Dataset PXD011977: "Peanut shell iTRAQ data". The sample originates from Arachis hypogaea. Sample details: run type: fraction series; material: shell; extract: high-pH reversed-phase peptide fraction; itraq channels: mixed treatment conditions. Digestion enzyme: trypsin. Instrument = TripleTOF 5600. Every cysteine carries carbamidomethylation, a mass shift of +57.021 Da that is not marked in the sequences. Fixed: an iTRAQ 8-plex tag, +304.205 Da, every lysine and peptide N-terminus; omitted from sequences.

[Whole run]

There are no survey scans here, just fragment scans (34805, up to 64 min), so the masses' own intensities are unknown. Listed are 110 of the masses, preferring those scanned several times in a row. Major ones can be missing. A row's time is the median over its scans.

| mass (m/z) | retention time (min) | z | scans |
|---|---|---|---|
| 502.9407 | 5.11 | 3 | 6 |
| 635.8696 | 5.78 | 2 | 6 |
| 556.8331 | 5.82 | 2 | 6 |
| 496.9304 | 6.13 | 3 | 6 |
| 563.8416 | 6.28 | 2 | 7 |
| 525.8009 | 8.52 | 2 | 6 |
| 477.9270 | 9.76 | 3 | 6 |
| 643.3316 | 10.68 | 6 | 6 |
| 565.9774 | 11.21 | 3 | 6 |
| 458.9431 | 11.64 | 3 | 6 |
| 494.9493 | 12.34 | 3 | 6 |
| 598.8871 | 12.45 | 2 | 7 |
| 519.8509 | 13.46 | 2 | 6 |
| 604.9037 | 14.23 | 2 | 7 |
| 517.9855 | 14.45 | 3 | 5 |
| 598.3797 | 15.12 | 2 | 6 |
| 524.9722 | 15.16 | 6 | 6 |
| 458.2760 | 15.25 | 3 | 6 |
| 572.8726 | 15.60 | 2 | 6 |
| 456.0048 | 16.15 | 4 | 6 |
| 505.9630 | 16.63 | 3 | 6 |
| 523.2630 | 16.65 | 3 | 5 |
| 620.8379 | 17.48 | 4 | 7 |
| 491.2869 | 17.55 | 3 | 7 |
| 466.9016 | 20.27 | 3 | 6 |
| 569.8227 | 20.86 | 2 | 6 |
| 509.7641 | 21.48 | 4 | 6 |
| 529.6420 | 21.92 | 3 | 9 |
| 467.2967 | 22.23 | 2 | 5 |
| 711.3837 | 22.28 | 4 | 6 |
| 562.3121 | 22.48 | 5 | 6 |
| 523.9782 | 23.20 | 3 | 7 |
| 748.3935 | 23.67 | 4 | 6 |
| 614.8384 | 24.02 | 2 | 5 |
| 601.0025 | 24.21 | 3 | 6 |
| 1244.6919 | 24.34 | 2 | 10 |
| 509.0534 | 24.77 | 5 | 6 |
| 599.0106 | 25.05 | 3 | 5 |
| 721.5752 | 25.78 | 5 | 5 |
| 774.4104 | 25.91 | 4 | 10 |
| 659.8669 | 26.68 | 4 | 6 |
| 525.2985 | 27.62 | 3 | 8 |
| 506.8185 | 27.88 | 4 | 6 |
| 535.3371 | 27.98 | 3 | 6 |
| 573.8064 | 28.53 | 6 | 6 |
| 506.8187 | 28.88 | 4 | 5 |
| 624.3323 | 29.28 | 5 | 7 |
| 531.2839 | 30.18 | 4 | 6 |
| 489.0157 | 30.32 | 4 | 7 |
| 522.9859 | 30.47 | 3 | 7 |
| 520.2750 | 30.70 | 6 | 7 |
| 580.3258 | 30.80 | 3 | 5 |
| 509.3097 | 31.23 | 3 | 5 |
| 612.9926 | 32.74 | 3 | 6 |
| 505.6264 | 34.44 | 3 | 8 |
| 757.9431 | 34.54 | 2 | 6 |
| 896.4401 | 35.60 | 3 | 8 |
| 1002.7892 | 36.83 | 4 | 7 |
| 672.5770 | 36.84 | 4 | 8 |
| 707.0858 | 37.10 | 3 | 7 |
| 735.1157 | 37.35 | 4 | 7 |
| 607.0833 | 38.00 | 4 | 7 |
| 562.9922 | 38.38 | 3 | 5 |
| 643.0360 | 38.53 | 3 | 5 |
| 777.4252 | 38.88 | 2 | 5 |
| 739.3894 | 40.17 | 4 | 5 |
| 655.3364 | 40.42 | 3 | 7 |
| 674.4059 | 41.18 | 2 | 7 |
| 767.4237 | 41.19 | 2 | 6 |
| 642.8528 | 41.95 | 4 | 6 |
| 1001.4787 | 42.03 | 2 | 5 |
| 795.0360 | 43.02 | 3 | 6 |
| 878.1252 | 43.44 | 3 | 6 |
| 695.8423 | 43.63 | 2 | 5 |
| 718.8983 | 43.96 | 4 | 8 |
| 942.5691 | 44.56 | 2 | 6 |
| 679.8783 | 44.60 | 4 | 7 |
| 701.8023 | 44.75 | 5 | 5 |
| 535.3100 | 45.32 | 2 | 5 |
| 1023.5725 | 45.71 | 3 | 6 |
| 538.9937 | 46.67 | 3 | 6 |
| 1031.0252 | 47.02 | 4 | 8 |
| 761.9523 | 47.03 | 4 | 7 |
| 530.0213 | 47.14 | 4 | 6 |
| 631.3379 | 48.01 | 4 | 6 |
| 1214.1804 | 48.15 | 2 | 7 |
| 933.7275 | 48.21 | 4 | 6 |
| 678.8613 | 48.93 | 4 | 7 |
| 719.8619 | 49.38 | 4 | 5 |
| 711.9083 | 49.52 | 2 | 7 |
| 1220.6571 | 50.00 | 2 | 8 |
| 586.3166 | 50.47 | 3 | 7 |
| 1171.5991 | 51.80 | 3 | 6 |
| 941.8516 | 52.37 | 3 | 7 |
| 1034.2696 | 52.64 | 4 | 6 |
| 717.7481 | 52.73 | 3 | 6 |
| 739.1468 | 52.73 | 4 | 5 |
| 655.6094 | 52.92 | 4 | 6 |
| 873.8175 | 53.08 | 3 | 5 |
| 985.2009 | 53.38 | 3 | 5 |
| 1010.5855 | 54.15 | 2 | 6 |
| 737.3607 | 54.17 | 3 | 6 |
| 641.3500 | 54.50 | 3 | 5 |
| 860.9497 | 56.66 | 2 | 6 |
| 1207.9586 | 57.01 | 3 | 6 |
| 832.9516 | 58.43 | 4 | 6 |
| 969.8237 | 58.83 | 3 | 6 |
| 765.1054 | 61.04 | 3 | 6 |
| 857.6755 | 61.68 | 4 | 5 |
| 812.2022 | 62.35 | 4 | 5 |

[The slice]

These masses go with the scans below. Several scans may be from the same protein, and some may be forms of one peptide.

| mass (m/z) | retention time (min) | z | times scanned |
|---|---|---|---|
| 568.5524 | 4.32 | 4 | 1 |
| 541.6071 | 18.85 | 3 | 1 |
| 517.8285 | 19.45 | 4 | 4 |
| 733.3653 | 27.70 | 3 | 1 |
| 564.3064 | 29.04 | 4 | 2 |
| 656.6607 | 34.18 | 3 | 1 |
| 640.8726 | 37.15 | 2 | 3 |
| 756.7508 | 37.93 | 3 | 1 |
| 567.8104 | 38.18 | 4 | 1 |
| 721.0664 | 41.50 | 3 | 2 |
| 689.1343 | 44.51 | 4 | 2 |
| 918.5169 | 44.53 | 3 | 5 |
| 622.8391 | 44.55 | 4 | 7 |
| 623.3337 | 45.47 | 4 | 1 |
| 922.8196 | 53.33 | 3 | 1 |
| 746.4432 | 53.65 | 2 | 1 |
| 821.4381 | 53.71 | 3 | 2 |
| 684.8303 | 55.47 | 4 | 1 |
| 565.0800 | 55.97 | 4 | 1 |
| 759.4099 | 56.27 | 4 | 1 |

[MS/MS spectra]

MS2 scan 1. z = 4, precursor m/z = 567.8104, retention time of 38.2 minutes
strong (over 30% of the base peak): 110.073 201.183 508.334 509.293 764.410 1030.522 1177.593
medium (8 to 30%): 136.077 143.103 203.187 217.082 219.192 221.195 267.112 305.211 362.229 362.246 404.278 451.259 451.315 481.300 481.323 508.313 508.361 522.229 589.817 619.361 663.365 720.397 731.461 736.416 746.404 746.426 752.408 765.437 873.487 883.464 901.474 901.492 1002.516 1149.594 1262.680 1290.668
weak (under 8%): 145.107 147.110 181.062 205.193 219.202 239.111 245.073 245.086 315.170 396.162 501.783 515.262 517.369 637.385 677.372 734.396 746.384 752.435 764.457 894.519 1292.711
Ranking: {"GFPGTHEFLLLDEGK": "confident"}
Source protein: Sedoheptulose-1,7-bisphosphatase, chloroplastic (Ahy_A07g032659, A0A445C7I8)
Fragment matches: b7 = 1030.52, b8 = 1177.59, y2 = 508.33, b2 = 509.29, immonium H = 110.07, b5 = 764.41, y1 = 451.32, b9 = 1290.67, b1 = 362.23, a6 = 873.49, a8 = 1149.59, a9 = 1262.68, a2 = 481.30, internal DE-CO = 217.08, y3-H2O = 619.36, y4 = 752.41, b5-H2O = 746.40, internal PGTHE = 522.23, b6-H2O = 883.46, b4 = 663.37, whole tag = 305.21, b6 = 901.49, y4-H2O = 734.40, internal DE = 245.07, internal TH = 239.11, y3 = 637.39

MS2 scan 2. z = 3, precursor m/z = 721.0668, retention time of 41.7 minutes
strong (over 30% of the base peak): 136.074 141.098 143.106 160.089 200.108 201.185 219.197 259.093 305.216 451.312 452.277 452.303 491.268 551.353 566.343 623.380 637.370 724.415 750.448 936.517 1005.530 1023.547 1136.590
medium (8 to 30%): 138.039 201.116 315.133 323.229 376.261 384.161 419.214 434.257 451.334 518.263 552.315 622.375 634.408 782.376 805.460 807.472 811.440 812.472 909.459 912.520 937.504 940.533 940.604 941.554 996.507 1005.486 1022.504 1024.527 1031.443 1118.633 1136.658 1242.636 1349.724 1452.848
Ranking: {"FVAQGESLLTSSADK": "confident"}
Source protein: Pre-mRNA-processing factor 19 (Ahy_A02g007247, A0A445EC65)
Fragment matches: b1 = 452.28, b2 = 551.35, b4 = 750.45, y2 = 566.34, y1 = 451.31, b7-H2O = 1005.53, b6 = 936.52, y4 = 724.42, y3 = 637.37, b7 = 1023.55, y5 = 811.44, b8-H2O = 1118.63, b3 = 622.38, b5 = 807.47

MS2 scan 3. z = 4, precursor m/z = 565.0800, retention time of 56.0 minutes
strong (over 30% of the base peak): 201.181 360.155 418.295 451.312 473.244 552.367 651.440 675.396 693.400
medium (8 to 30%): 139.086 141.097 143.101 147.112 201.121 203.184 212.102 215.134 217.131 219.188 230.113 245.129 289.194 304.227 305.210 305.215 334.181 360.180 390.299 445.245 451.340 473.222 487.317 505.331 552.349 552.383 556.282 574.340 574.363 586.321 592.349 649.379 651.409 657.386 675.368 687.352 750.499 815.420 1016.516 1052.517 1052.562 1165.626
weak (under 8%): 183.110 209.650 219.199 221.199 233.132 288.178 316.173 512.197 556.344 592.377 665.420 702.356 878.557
Ranking: {"LSSTPFDLITQVVTK": "confident"}
Source protein: Amidase domain-containing protein (Ahy_A09g044579, A0A445BKB2)
Fragment matches: internal PFD = 360.16, b1 = 418.30, y2 = 552.37, y3 = 651.44, y1 = 451.31, b4-H2O = 675.40, b4 = 693.40, b3-H2O = 574.34, b2 = 505.33, b2-H2O = 487.32, b8 = 1165.63, whole tag = 305.21, b7 = 1052.56, b3 = 592.35, a1 = 390.30, y4 = 750.50, internal PFDLI = 586.32, y5 = 878.56

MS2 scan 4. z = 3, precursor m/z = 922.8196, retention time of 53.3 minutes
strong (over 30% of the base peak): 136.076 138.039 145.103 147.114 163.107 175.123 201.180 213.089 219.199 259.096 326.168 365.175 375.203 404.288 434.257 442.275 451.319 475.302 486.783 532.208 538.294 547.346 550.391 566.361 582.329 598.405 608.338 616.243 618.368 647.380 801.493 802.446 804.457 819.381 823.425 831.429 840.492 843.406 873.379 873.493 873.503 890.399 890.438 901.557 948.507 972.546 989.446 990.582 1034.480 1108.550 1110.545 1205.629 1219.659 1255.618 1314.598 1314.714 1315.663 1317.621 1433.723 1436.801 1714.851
Ranking: unknown

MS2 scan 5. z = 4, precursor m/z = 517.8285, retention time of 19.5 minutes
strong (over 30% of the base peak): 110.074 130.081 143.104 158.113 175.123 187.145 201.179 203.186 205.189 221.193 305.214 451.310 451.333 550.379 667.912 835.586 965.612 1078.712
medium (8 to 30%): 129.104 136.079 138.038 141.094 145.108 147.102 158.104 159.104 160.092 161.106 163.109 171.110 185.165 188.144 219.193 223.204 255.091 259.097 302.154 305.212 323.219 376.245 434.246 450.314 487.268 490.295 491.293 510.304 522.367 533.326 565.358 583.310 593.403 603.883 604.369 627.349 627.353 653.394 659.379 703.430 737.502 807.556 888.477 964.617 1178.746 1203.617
Ranking: {"KVELQQAIVK": "confident"}
Source protein: Uncharacterized protein (Ahy_A08g037763, A0A445BRQ3)
Fragment matches: y1 = 451.31, y2 = 550.38, b3 = 965.61, b6^2 = 667.91, b4 = 1078.71, b1 = 737.50, whole tag = 305.21, b5^2 = 603.88, b7^2 = 703.43

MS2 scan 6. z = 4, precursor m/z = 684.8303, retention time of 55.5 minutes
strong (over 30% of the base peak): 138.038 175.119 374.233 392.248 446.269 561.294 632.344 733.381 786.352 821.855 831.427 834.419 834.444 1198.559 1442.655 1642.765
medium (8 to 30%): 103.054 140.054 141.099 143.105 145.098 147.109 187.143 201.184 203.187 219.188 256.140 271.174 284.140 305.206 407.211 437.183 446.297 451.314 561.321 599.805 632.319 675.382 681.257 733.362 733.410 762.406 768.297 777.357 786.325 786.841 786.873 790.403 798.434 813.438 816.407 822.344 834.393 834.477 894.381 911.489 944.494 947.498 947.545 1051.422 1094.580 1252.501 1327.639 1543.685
Ranking: no peptide assigned

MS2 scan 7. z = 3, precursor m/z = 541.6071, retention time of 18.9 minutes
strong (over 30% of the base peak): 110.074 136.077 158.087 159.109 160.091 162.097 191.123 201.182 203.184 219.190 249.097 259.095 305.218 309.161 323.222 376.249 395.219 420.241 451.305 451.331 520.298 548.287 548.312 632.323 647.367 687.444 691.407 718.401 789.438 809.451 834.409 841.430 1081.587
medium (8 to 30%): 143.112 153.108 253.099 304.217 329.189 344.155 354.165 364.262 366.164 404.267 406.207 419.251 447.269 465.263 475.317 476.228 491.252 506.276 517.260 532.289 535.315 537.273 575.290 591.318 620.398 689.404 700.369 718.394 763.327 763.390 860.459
Ranking: {"DQVAAAMGVM[Oxidation]GPR": "confident"}
Source protein: Sedoheptulose-1,7-bisphosphatase, chloroplastic (Ahy_A07g032659, A0A445C7I8)
Fragment matches: b2 = 548.29, b5 = 789.44, b3 = 647.37, b1 = 420.24, b4 = 718.40, y6 = 632.32, y9-CH4SO = 841.43, y8 = 834.41, a2 = 520.30, y4 = 476.23, y5 = 575.29, y3 = 329.19

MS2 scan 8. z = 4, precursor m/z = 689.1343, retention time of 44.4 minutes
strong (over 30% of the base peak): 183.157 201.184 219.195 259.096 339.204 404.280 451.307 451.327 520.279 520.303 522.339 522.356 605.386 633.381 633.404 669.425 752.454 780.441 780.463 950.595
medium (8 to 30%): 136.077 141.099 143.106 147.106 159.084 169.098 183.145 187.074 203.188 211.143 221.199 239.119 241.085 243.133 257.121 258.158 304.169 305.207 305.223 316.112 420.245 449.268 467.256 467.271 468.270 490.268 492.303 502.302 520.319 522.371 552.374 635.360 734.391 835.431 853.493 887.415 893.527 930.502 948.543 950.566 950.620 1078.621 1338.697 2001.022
Ranking: {"GSALFIEGEEPIQQPAIFAK": "probable"}
Source protein: Ribokinase (Ahy_B08g091990, A0A444Y2Z5)
Fragment matches: b5 = 780.46, b4 = 633.38, y1 = 451.33, y3 = 669.43, b3 = 520.30, y2 = 522.36, internal PIQ = 339.20, y6 = 950.60, a3 = 492.30, b3-H2O = 502.30, b2 = 449.27, internal EGE = 316.11, b6 = 893.53

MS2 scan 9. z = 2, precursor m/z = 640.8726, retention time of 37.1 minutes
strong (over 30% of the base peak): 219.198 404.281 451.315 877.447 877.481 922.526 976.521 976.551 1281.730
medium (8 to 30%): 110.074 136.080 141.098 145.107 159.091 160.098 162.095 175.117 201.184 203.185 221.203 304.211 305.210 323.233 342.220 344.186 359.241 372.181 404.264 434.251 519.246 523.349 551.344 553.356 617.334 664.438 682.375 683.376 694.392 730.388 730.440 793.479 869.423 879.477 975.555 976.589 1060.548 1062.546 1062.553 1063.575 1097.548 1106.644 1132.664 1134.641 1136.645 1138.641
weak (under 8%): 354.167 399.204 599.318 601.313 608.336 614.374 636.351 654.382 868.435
Ranking: {"VFLEEIAR": "probable"}
Source protein: UDP-glucose 4-epimerase (Ahy_B03g064029, A0A444ZYH1)
Fragment matches: y7 = 877.48, b5 = 922.53, b1 = 404.28, y3 = 359.24, y1 = 175.12, b2 = 551.34, y5 = 617.33, b4 = 793.48, b3 = 664.44, a2 = 523.35, internal FLEE = 519.25, internal LEE = 372.18, y3-NH3 = 342.22, b7 = 1106.64, internal LEE-H2O = 354.17, y5-H2O = 599.32

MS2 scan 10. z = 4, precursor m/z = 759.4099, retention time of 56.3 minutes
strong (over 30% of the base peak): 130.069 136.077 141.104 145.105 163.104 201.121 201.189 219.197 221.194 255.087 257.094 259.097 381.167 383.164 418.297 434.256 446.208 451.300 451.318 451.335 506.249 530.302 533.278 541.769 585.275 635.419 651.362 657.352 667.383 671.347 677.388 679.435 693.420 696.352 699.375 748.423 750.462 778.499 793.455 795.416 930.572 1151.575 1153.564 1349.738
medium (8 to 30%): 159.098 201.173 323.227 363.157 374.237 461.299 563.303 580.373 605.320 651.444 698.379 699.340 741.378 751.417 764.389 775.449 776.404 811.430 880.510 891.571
Ranking: {"NNYVFSDGIGIITTDLAGEVAEK": "possible"}
Source protein: RNA-dependent RNA polymerase (Ahy_B08g089415, A0A444XXW1), if the peptide is right
Fragment matches: immonium Y = 136.08, b4 = 795.42, y1 = 451.32, b3 = 696.35, y4 = 750.46

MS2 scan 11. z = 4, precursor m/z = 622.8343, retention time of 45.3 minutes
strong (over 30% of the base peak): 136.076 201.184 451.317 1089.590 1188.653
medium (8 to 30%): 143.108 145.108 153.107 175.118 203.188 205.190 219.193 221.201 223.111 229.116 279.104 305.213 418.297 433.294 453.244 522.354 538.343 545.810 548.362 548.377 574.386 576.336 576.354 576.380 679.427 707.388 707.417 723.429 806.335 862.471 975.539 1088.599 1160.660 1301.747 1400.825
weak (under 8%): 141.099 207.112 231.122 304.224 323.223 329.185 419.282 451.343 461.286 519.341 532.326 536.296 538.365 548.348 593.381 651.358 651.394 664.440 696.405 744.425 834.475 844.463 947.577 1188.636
Ranking: {"LTGMPTESFEDIAQAAAK": "probable"}
Source protein: a variant or close relative of Ribokinase (Ahy_B08g091990, A0A444Y2Z5)
Fragment matches: y1 = 451.32, a3 = 548.38, b4 = 707.42, whole tag = 305.21, y2 = 522.35, b1 = 418.30, y3 = 593.38, y4 = 664.44, b2 = 519.34

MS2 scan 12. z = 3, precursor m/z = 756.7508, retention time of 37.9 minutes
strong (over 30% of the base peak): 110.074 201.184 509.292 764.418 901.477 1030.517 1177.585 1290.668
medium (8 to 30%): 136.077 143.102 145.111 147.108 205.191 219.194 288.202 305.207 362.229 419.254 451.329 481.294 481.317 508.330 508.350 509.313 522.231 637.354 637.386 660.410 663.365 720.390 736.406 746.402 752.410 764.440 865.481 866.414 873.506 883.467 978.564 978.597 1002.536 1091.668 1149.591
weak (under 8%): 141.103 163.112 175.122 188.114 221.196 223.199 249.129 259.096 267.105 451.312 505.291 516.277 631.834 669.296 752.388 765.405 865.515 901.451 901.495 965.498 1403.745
Same neutral mass as scan 1, in a different charge state and at about the same time. Recurring here: that scan's b6, b7, b8, b9, y1, y2, y3 and y4.
Ranking: {"GFPGTHEFLLLDEGK": "confident"}
Source protein: Sedoheptulose-1,7-bisphosphatase, chloroplastic (Ahy_A07g032659, A0A445C7I8)
Fragment matches: b7 = 1030.52, b8 = 1177.59, immonium H = 110.07, b5 = 764.42, b6 = 901.48, b9 = 1290.67, b2 = 509.29, y5 = 865.48, y4 = 752.41, b5-H2O = 746.40, b1 = 362.23, a2 = 481.32, a8 = 1149.59, y2 = 508.33, y3 = 637.39, b4 = 663.37, y6 = 978.56, whole tag = 305.21, y7 = 1091.67, b6-H2O = 883.47, b10 = 1403.75, internal HE = 267.11, y1 = 451.31, internal PGTHEF = 669.30

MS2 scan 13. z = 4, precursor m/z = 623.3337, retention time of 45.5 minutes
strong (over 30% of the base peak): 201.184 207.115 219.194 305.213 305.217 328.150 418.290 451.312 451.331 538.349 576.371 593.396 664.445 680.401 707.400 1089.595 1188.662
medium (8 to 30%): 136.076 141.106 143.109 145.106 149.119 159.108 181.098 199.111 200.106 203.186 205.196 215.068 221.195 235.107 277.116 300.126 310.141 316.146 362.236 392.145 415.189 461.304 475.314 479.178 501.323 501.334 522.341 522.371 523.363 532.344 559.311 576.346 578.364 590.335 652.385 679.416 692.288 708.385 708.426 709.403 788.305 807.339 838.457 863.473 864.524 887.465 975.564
Ranking: {"LTGMPTESFEDIAQAAAK with an M+2 precursor": "likely"}
Source protein: a variant or close relative of Ribokinase (Ahy_B08g091990, A0A444Y2Z5), if the peptide is right
Fragment matches: b3 = 576.37, y1 = 451.31, b1 = 418.29, y3 = 593.40, b4 = 707.40, internal PTE = 328.15, whole tag = 305.21, y2 = 522.34, b2-H2O = 501.33, internal FED = 392.15

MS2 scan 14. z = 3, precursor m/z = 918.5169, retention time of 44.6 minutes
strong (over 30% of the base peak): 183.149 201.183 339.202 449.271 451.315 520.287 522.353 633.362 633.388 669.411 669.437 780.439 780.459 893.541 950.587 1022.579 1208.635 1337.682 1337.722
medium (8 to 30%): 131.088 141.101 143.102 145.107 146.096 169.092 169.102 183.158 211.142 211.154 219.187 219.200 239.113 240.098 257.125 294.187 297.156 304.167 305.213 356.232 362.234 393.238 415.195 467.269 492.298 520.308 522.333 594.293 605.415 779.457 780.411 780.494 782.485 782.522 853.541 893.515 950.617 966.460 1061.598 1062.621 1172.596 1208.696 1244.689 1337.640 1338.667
The same neutral mass as scan 8, in a different charge state and at about the same time. Recurring here: that scan's b2, b3, b4, b5, b6, y2, y3 and y6.
Ranking: {"GSALFIEGEEPIQQPAIFAK": "confident"}
Source protein: Ribokinase (Ahy_B08g091990, A0A444Y2Z5)
Fragment matches: y6 = 950.59, b5 = 780.46, b4 = 633.39, b7 = 1022.58, y1 = 451.32, y3 = 669.41, b6 = 893.54, internal PI-CO = 183.15, y2 = 522.35, internal PIQ = 339.20, b10 = 1337.68, b9 = 1208.64, b2 = 449.27, b3 = 520.31, y5 = 853.54, y4 = 782.52, internal QQ = 257.13, b1 = 362.23, b8-H2O = 1061.60, internal QPA = 297.16, internal PI = 211.14, whole tag = 305.21

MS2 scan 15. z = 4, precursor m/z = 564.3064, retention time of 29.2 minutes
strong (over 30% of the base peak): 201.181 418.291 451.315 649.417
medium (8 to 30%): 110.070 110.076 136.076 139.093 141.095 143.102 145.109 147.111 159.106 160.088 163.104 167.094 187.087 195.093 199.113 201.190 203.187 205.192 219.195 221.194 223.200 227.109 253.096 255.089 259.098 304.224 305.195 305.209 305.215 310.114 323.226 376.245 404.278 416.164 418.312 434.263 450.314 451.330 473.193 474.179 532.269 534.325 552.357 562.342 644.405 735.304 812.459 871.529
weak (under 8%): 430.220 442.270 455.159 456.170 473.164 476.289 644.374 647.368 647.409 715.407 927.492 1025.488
Ranking: {"LPELNVYGHDYPTK": "likely"}
Source protein: UDP-glucose 4-epimerase (Ahy_B03g064029, A0A444ZYH1), if the peptide is right
Fragment matches: b1 = 418.29, y1 = 451.32, y3 = 649.42, immonium Y = 136.08, y2 = 552.36, y4 = 812.46, whole tag = 305.21, immonium H = 110.07, b5 = 871.53, b3 = 644.37, y5 = 927.49

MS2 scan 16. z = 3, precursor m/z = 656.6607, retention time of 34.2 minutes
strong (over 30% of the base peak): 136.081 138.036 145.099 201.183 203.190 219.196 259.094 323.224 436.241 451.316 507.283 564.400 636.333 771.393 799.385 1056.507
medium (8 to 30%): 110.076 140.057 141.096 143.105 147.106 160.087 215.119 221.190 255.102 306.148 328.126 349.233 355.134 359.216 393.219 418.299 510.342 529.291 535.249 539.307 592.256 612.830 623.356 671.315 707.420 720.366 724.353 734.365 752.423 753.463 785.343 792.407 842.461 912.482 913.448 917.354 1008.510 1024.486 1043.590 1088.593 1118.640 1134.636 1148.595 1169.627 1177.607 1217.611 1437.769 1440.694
Ranking: {"MAEYIASLNHEETR": "possible", "MAEYLASLNHEETR": "possible"}
The I/L forms fit the peaks equally well.
Source protein: Porphobilinogen deaminase, chloroplastic (Ahy_B05g078829, A0A444Z848)
Fragment matches (best match): b3 = 636.33, b4 = 799.39, y9 = 1056.51, b2 = 507.28, y5 = 671.32, y6 = 785.34, b5 = 912.48

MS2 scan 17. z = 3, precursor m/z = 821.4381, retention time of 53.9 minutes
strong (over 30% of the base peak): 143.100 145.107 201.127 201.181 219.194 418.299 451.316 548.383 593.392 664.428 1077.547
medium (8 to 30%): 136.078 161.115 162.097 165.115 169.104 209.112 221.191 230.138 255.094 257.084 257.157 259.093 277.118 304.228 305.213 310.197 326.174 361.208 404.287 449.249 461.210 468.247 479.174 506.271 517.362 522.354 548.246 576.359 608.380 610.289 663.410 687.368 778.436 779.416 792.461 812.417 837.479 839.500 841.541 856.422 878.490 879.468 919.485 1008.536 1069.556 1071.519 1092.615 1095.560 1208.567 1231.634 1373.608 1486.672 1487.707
Ranking: {"LTGMATESFEDIAQAAAK": "confident"}
Source protein: Ribokinase (Ahy_B08g091990, A0A444Y2Z5)
Fragment matches: y1 = 451.32, b1 = 418.30, y4 = 664.43, y3 = 593.39, b8-H2O = 1077.55, y2 = 522.35, b3 = 576.36, whole tag = 305.21, b8 = 1095.56, b7 = 1008.54, b5 = 778.44, internal SFED = 479.17

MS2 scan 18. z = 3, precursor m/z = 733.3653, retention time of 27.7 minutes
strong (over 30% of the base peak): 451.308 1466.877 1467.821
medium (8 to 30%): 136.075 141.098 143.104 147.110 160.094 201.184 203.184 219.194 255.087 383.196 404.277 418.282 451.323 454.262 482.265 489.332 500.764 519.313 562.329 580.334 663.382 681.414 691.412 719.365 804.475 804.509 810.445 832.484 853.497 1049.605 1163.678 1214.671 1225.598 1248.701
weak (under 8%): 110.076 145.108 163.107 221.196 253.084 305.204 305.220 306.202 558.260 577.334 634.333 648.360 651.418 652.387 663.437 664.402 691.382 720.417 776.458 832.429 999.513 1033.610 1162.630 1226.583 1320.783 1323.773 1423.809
Ranking: {"VDAELYDDYETEK": "probable"}
Source protein: DNA topoisomerase 6 subunit B (TOP6B, A0A445CGA7)
Fragment matches: immonium Y = 136.08, y1 = 451.32, b5 = 832.48, y3 = 681.41, b8 = 1225.60, b2 = 519.31

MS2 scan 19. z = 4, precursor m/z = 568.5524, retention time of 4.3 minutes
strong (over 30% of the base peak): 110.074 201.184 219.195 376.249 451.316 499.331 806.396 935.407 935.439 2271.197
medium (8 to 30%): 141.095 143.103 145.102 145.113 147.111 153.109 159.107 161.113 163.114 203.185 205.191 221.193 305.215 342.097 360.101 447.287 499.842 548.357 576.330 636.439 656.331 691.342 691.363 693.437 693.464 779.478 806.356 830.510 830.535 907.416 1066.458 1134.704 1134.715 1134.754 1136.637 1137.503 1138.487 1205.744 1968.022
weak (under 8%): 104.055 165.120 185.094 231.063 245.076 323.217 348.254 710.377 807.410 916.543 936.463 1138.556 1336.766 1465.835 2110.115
Ranking: {"AAEDDEMAHGGKK": "confident"}
Source protein: Pre-mRNA-processing factor 19 (Ahy_A02g007247, A0A445EC65)
Fragment matches: b1 = 376.25, b5 = 806.40, immonium H = 110.07, y4^2 = 499.33, b6 = 935.44, y1 = 451.32, b2 = 447.29, b7 = 1066.46, y5 = 1134.72, b3 = 576.33, b4 = 691.36, b8 = 1137.50, y6 = 1205.74, internal EDD = 360.10, y8 = 1465.84, immonium M = 104.06, a1 = 348.25

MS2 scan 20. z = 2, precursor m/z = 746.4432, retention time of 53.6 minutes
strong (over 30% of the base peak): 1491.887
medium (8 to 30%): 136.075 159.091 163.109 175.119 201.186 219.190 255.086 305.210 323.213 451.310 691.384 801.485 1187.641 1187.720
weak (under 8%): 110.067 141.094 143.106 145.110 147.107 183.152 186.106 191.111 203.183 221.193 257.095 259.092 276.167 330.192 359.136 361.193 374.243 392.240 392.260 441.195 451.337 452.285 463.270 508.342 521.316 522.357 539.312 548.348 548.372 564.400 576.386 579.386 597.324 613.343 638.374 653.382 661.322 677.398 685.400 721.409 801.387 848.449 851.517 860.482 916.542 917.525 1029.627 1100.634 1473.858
Ranking: {"SALDLLLWTR": "likely"}
Source protein: a variant or close relative of Uncharacterized protein (Ahy_B03g062943, A0A444ZVY7), if the peptide is right
Fragment matches: y6 = 801.49, b4 = 691.38, whole tag = 305.21, immonium W = 159.09, y1 = 175.12, b1 = 392.24, a3 = 548.37, y8 = 1029.63, y2 = 276.17, y9 = 1100.63, b2 = 463.27, y7 = 916.54

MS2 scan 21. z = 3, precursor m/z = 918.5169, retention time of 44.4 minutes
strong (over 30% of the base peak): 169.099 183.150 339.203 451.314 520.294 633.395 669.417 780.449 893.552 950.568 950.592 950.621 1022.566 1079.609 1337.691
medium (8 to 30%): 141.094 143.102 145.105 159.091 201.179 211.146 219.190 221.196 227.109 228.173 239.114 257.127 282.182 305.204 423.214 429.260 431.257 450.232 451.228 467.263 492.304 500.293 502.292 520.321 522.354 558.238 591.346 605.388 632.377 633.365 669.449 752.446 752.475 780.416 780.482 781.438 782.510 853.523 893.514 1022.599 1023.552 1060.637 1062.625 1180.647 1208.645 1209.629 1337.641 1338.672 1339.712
The same precursor as scan 14 and at about the same time. Shared peaks include that scan's b7, b9, b10, y1, y2, y3, y4 and y6.
Ranking: {"GSALFIEGEEPIQQPAIFAK": "confident"}
Source protein: Ribokinase (Ahy_B08g091990, A0A444Y2Z5)
Fragment matches: b4 = 633.40, b5 = 780.45, y6 = 950.59, b3 = 520.29, y1 = 451.31, y3 = 669.42, b6 = 893.55, b10 = 1337.69, internal PIQ = 339.20, internal PI-CO = 183.15, b8 = 1079.61, internal PA = 169.10, b7 = 1022.60, y4 = 782.51, b9 = 1208.65, internal PI = 211.15, internal PIQQ = 467.26, y2 = 522.35, internal QQ = 257.13, a4 = 605.39, b3-H2O = 502.29, a3 = 492.30, a9 = 1180.65, internal PAI = 282.18, b2-H2O = 431.26

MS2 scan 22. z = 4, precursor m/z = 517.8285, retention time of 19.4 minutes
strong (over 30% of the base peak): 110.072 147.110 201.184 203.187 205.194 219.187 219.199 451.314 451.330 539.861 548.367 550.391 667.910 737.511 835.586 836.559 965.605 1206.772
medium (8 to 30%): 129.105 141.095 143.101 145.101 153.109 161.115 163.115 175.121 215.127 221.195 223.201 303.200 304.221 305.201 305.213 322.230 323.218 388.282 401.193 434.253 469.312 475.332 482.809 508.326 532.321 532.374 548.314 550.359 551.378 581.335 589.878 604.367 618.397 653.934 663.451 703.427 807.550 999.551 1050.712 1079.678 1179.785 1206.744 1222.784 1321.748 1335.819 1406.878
The same precursor as scan 5 and at about the same time. Shared peaks include that scan's b1, b3, b6^2, b7^2, y1 and y2.
Ranking: {"KVELQQAIVK": "confident"}
Source protein: Uncharacterized protein (Ahy_A08g037763, A0A445BRQ3)
Fragment matches: b3 = 965.61, y1 = 451.31, y2 = 550.39, b1 = 737.51, b5 = 1206.77, b6^2 = 667.91, b4^2 = 539.86, whole tag = 305.21, b7^2 = 703.43, y2-H2O = 532.37

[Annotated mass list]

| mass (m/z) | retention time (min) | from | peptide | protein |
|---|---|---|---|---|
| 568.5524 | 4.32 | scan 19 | AAEDDEMAHGGKK | Pre-mRNA-processing factor 19 (A0A445EC65) |
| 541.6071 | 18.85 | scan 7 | DQVAAAMGVM[Oxidation]GPR | Sedoheptulose-1,7-bisphosphatase, chloroplastic (A0A445C7I8) |
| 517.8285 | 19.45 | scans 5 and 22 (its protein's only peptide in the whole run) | KVELQQAIVK | Uncharacterized protein (A0A445BRQ3) (rests on one peptide) |
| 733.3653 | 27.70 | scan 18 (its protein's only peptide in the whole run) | VDAELYDDYETEK | TOP6B (rests on one peptide) |
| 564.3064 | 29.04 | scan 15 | LPELNVYGHDYPTK (uncertain) | UDP-glucose 4-epimerase (A0A444ZYH1), if the peptide is right |
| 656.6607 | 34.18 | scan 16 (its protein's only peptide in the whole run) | MAEYIASLNHEETR (I or L uncertain) | Porphobilinogen deaminase, chloroplastic (A0A444Z848) (rests on one peptide) |
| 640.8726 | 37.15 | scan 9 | VFLEEIAR | UDP-glucose 4-epimerase (A0A444ZYH1) |
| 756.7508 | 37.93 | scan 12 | GFPGTHEFLLLDEGK | Sedoheptulose-1,7-bisphosphatase, chloroplastic (A0A445C7I8) |
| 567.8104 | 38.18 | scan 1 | GFPGTHEFLLLDEGK | Sedoheptulose-1,7-bisphosphatase, chloroplastic (A0A445C7I8) |
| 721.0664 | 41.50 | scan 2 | FVAQGESLLTSSADK | Pre-mRNA-processing factor 19 (A0A445EC65) |
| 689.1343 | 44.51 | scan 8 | GSALFIEGEEPIQQPAIFAK | Ribokinase (A0A444Y2Z5) |
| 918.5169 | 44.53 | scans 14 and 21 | GSALFIEGEEPIQQPAIFAK | Ribokinase (A0A444Y2Z5) |
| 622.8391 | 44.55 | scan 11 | LTGMPTESFEDIAQAAAK | a variant or close relative of Ribokinase (A0A444Y2Z5) |
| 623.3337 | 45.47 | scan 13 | LTGMPTESFEDIAQAAAK with an M+2 precursor (uncertain) | a variant or close relative of Ribokinase (A0A444Y2Z5), if the peptide is right |
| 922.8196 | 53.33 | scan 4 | unknown | - |
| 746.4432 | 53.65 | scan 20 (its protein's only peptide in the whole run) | SALDLLLWTR (uncertain) | a variant or close relative of Uncharacterized protein (A0A444ZVY7), if the peptide is right (rests on one peptide) |
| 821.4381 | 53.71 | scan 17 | LTGMATESFEDIAQAAAK | Ribokinase (A0A444Y2Z5) |
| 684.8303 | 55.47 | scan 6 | unknown | - |
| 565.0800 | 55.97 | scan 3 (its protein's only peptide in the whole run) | LSSTPFDLITQVVTK | Amidase domain-containing protein (A0A445BKB2) (rests on one peptide) |
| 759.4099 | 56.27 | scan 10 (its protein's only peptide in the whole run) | NNYVFSDGIGIITTDLAGEVAEK (only a guess) | RNA-dependent RNA polymerase (A0A444XXW1), if the peptide is right (rests on one peptide) |

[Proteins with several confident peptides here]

- Scans 1, 7 and 12: 2 peptides of Sedoheptulose-1,7-bisphosphatase, chloroplastic (Ahy_A07g032659, A0A445C7I8). These scans cover residues 276-288 and 297-311 of its 460 residues.
- Scans 2 and 19: 2 peptides of Pre-mRNA-processing factor 19 (Ahy_A02g007247, A0A445EC65). These scans cover residues 178-190 and 295-309 of its 546 residues.
- Scans 8, 11, 14, 17 and 21: 3 peptides of Ribokinase (Ahy_B08g091990, A0A444Y2Z5) or of its close relatives. Scan 13 may belong here too.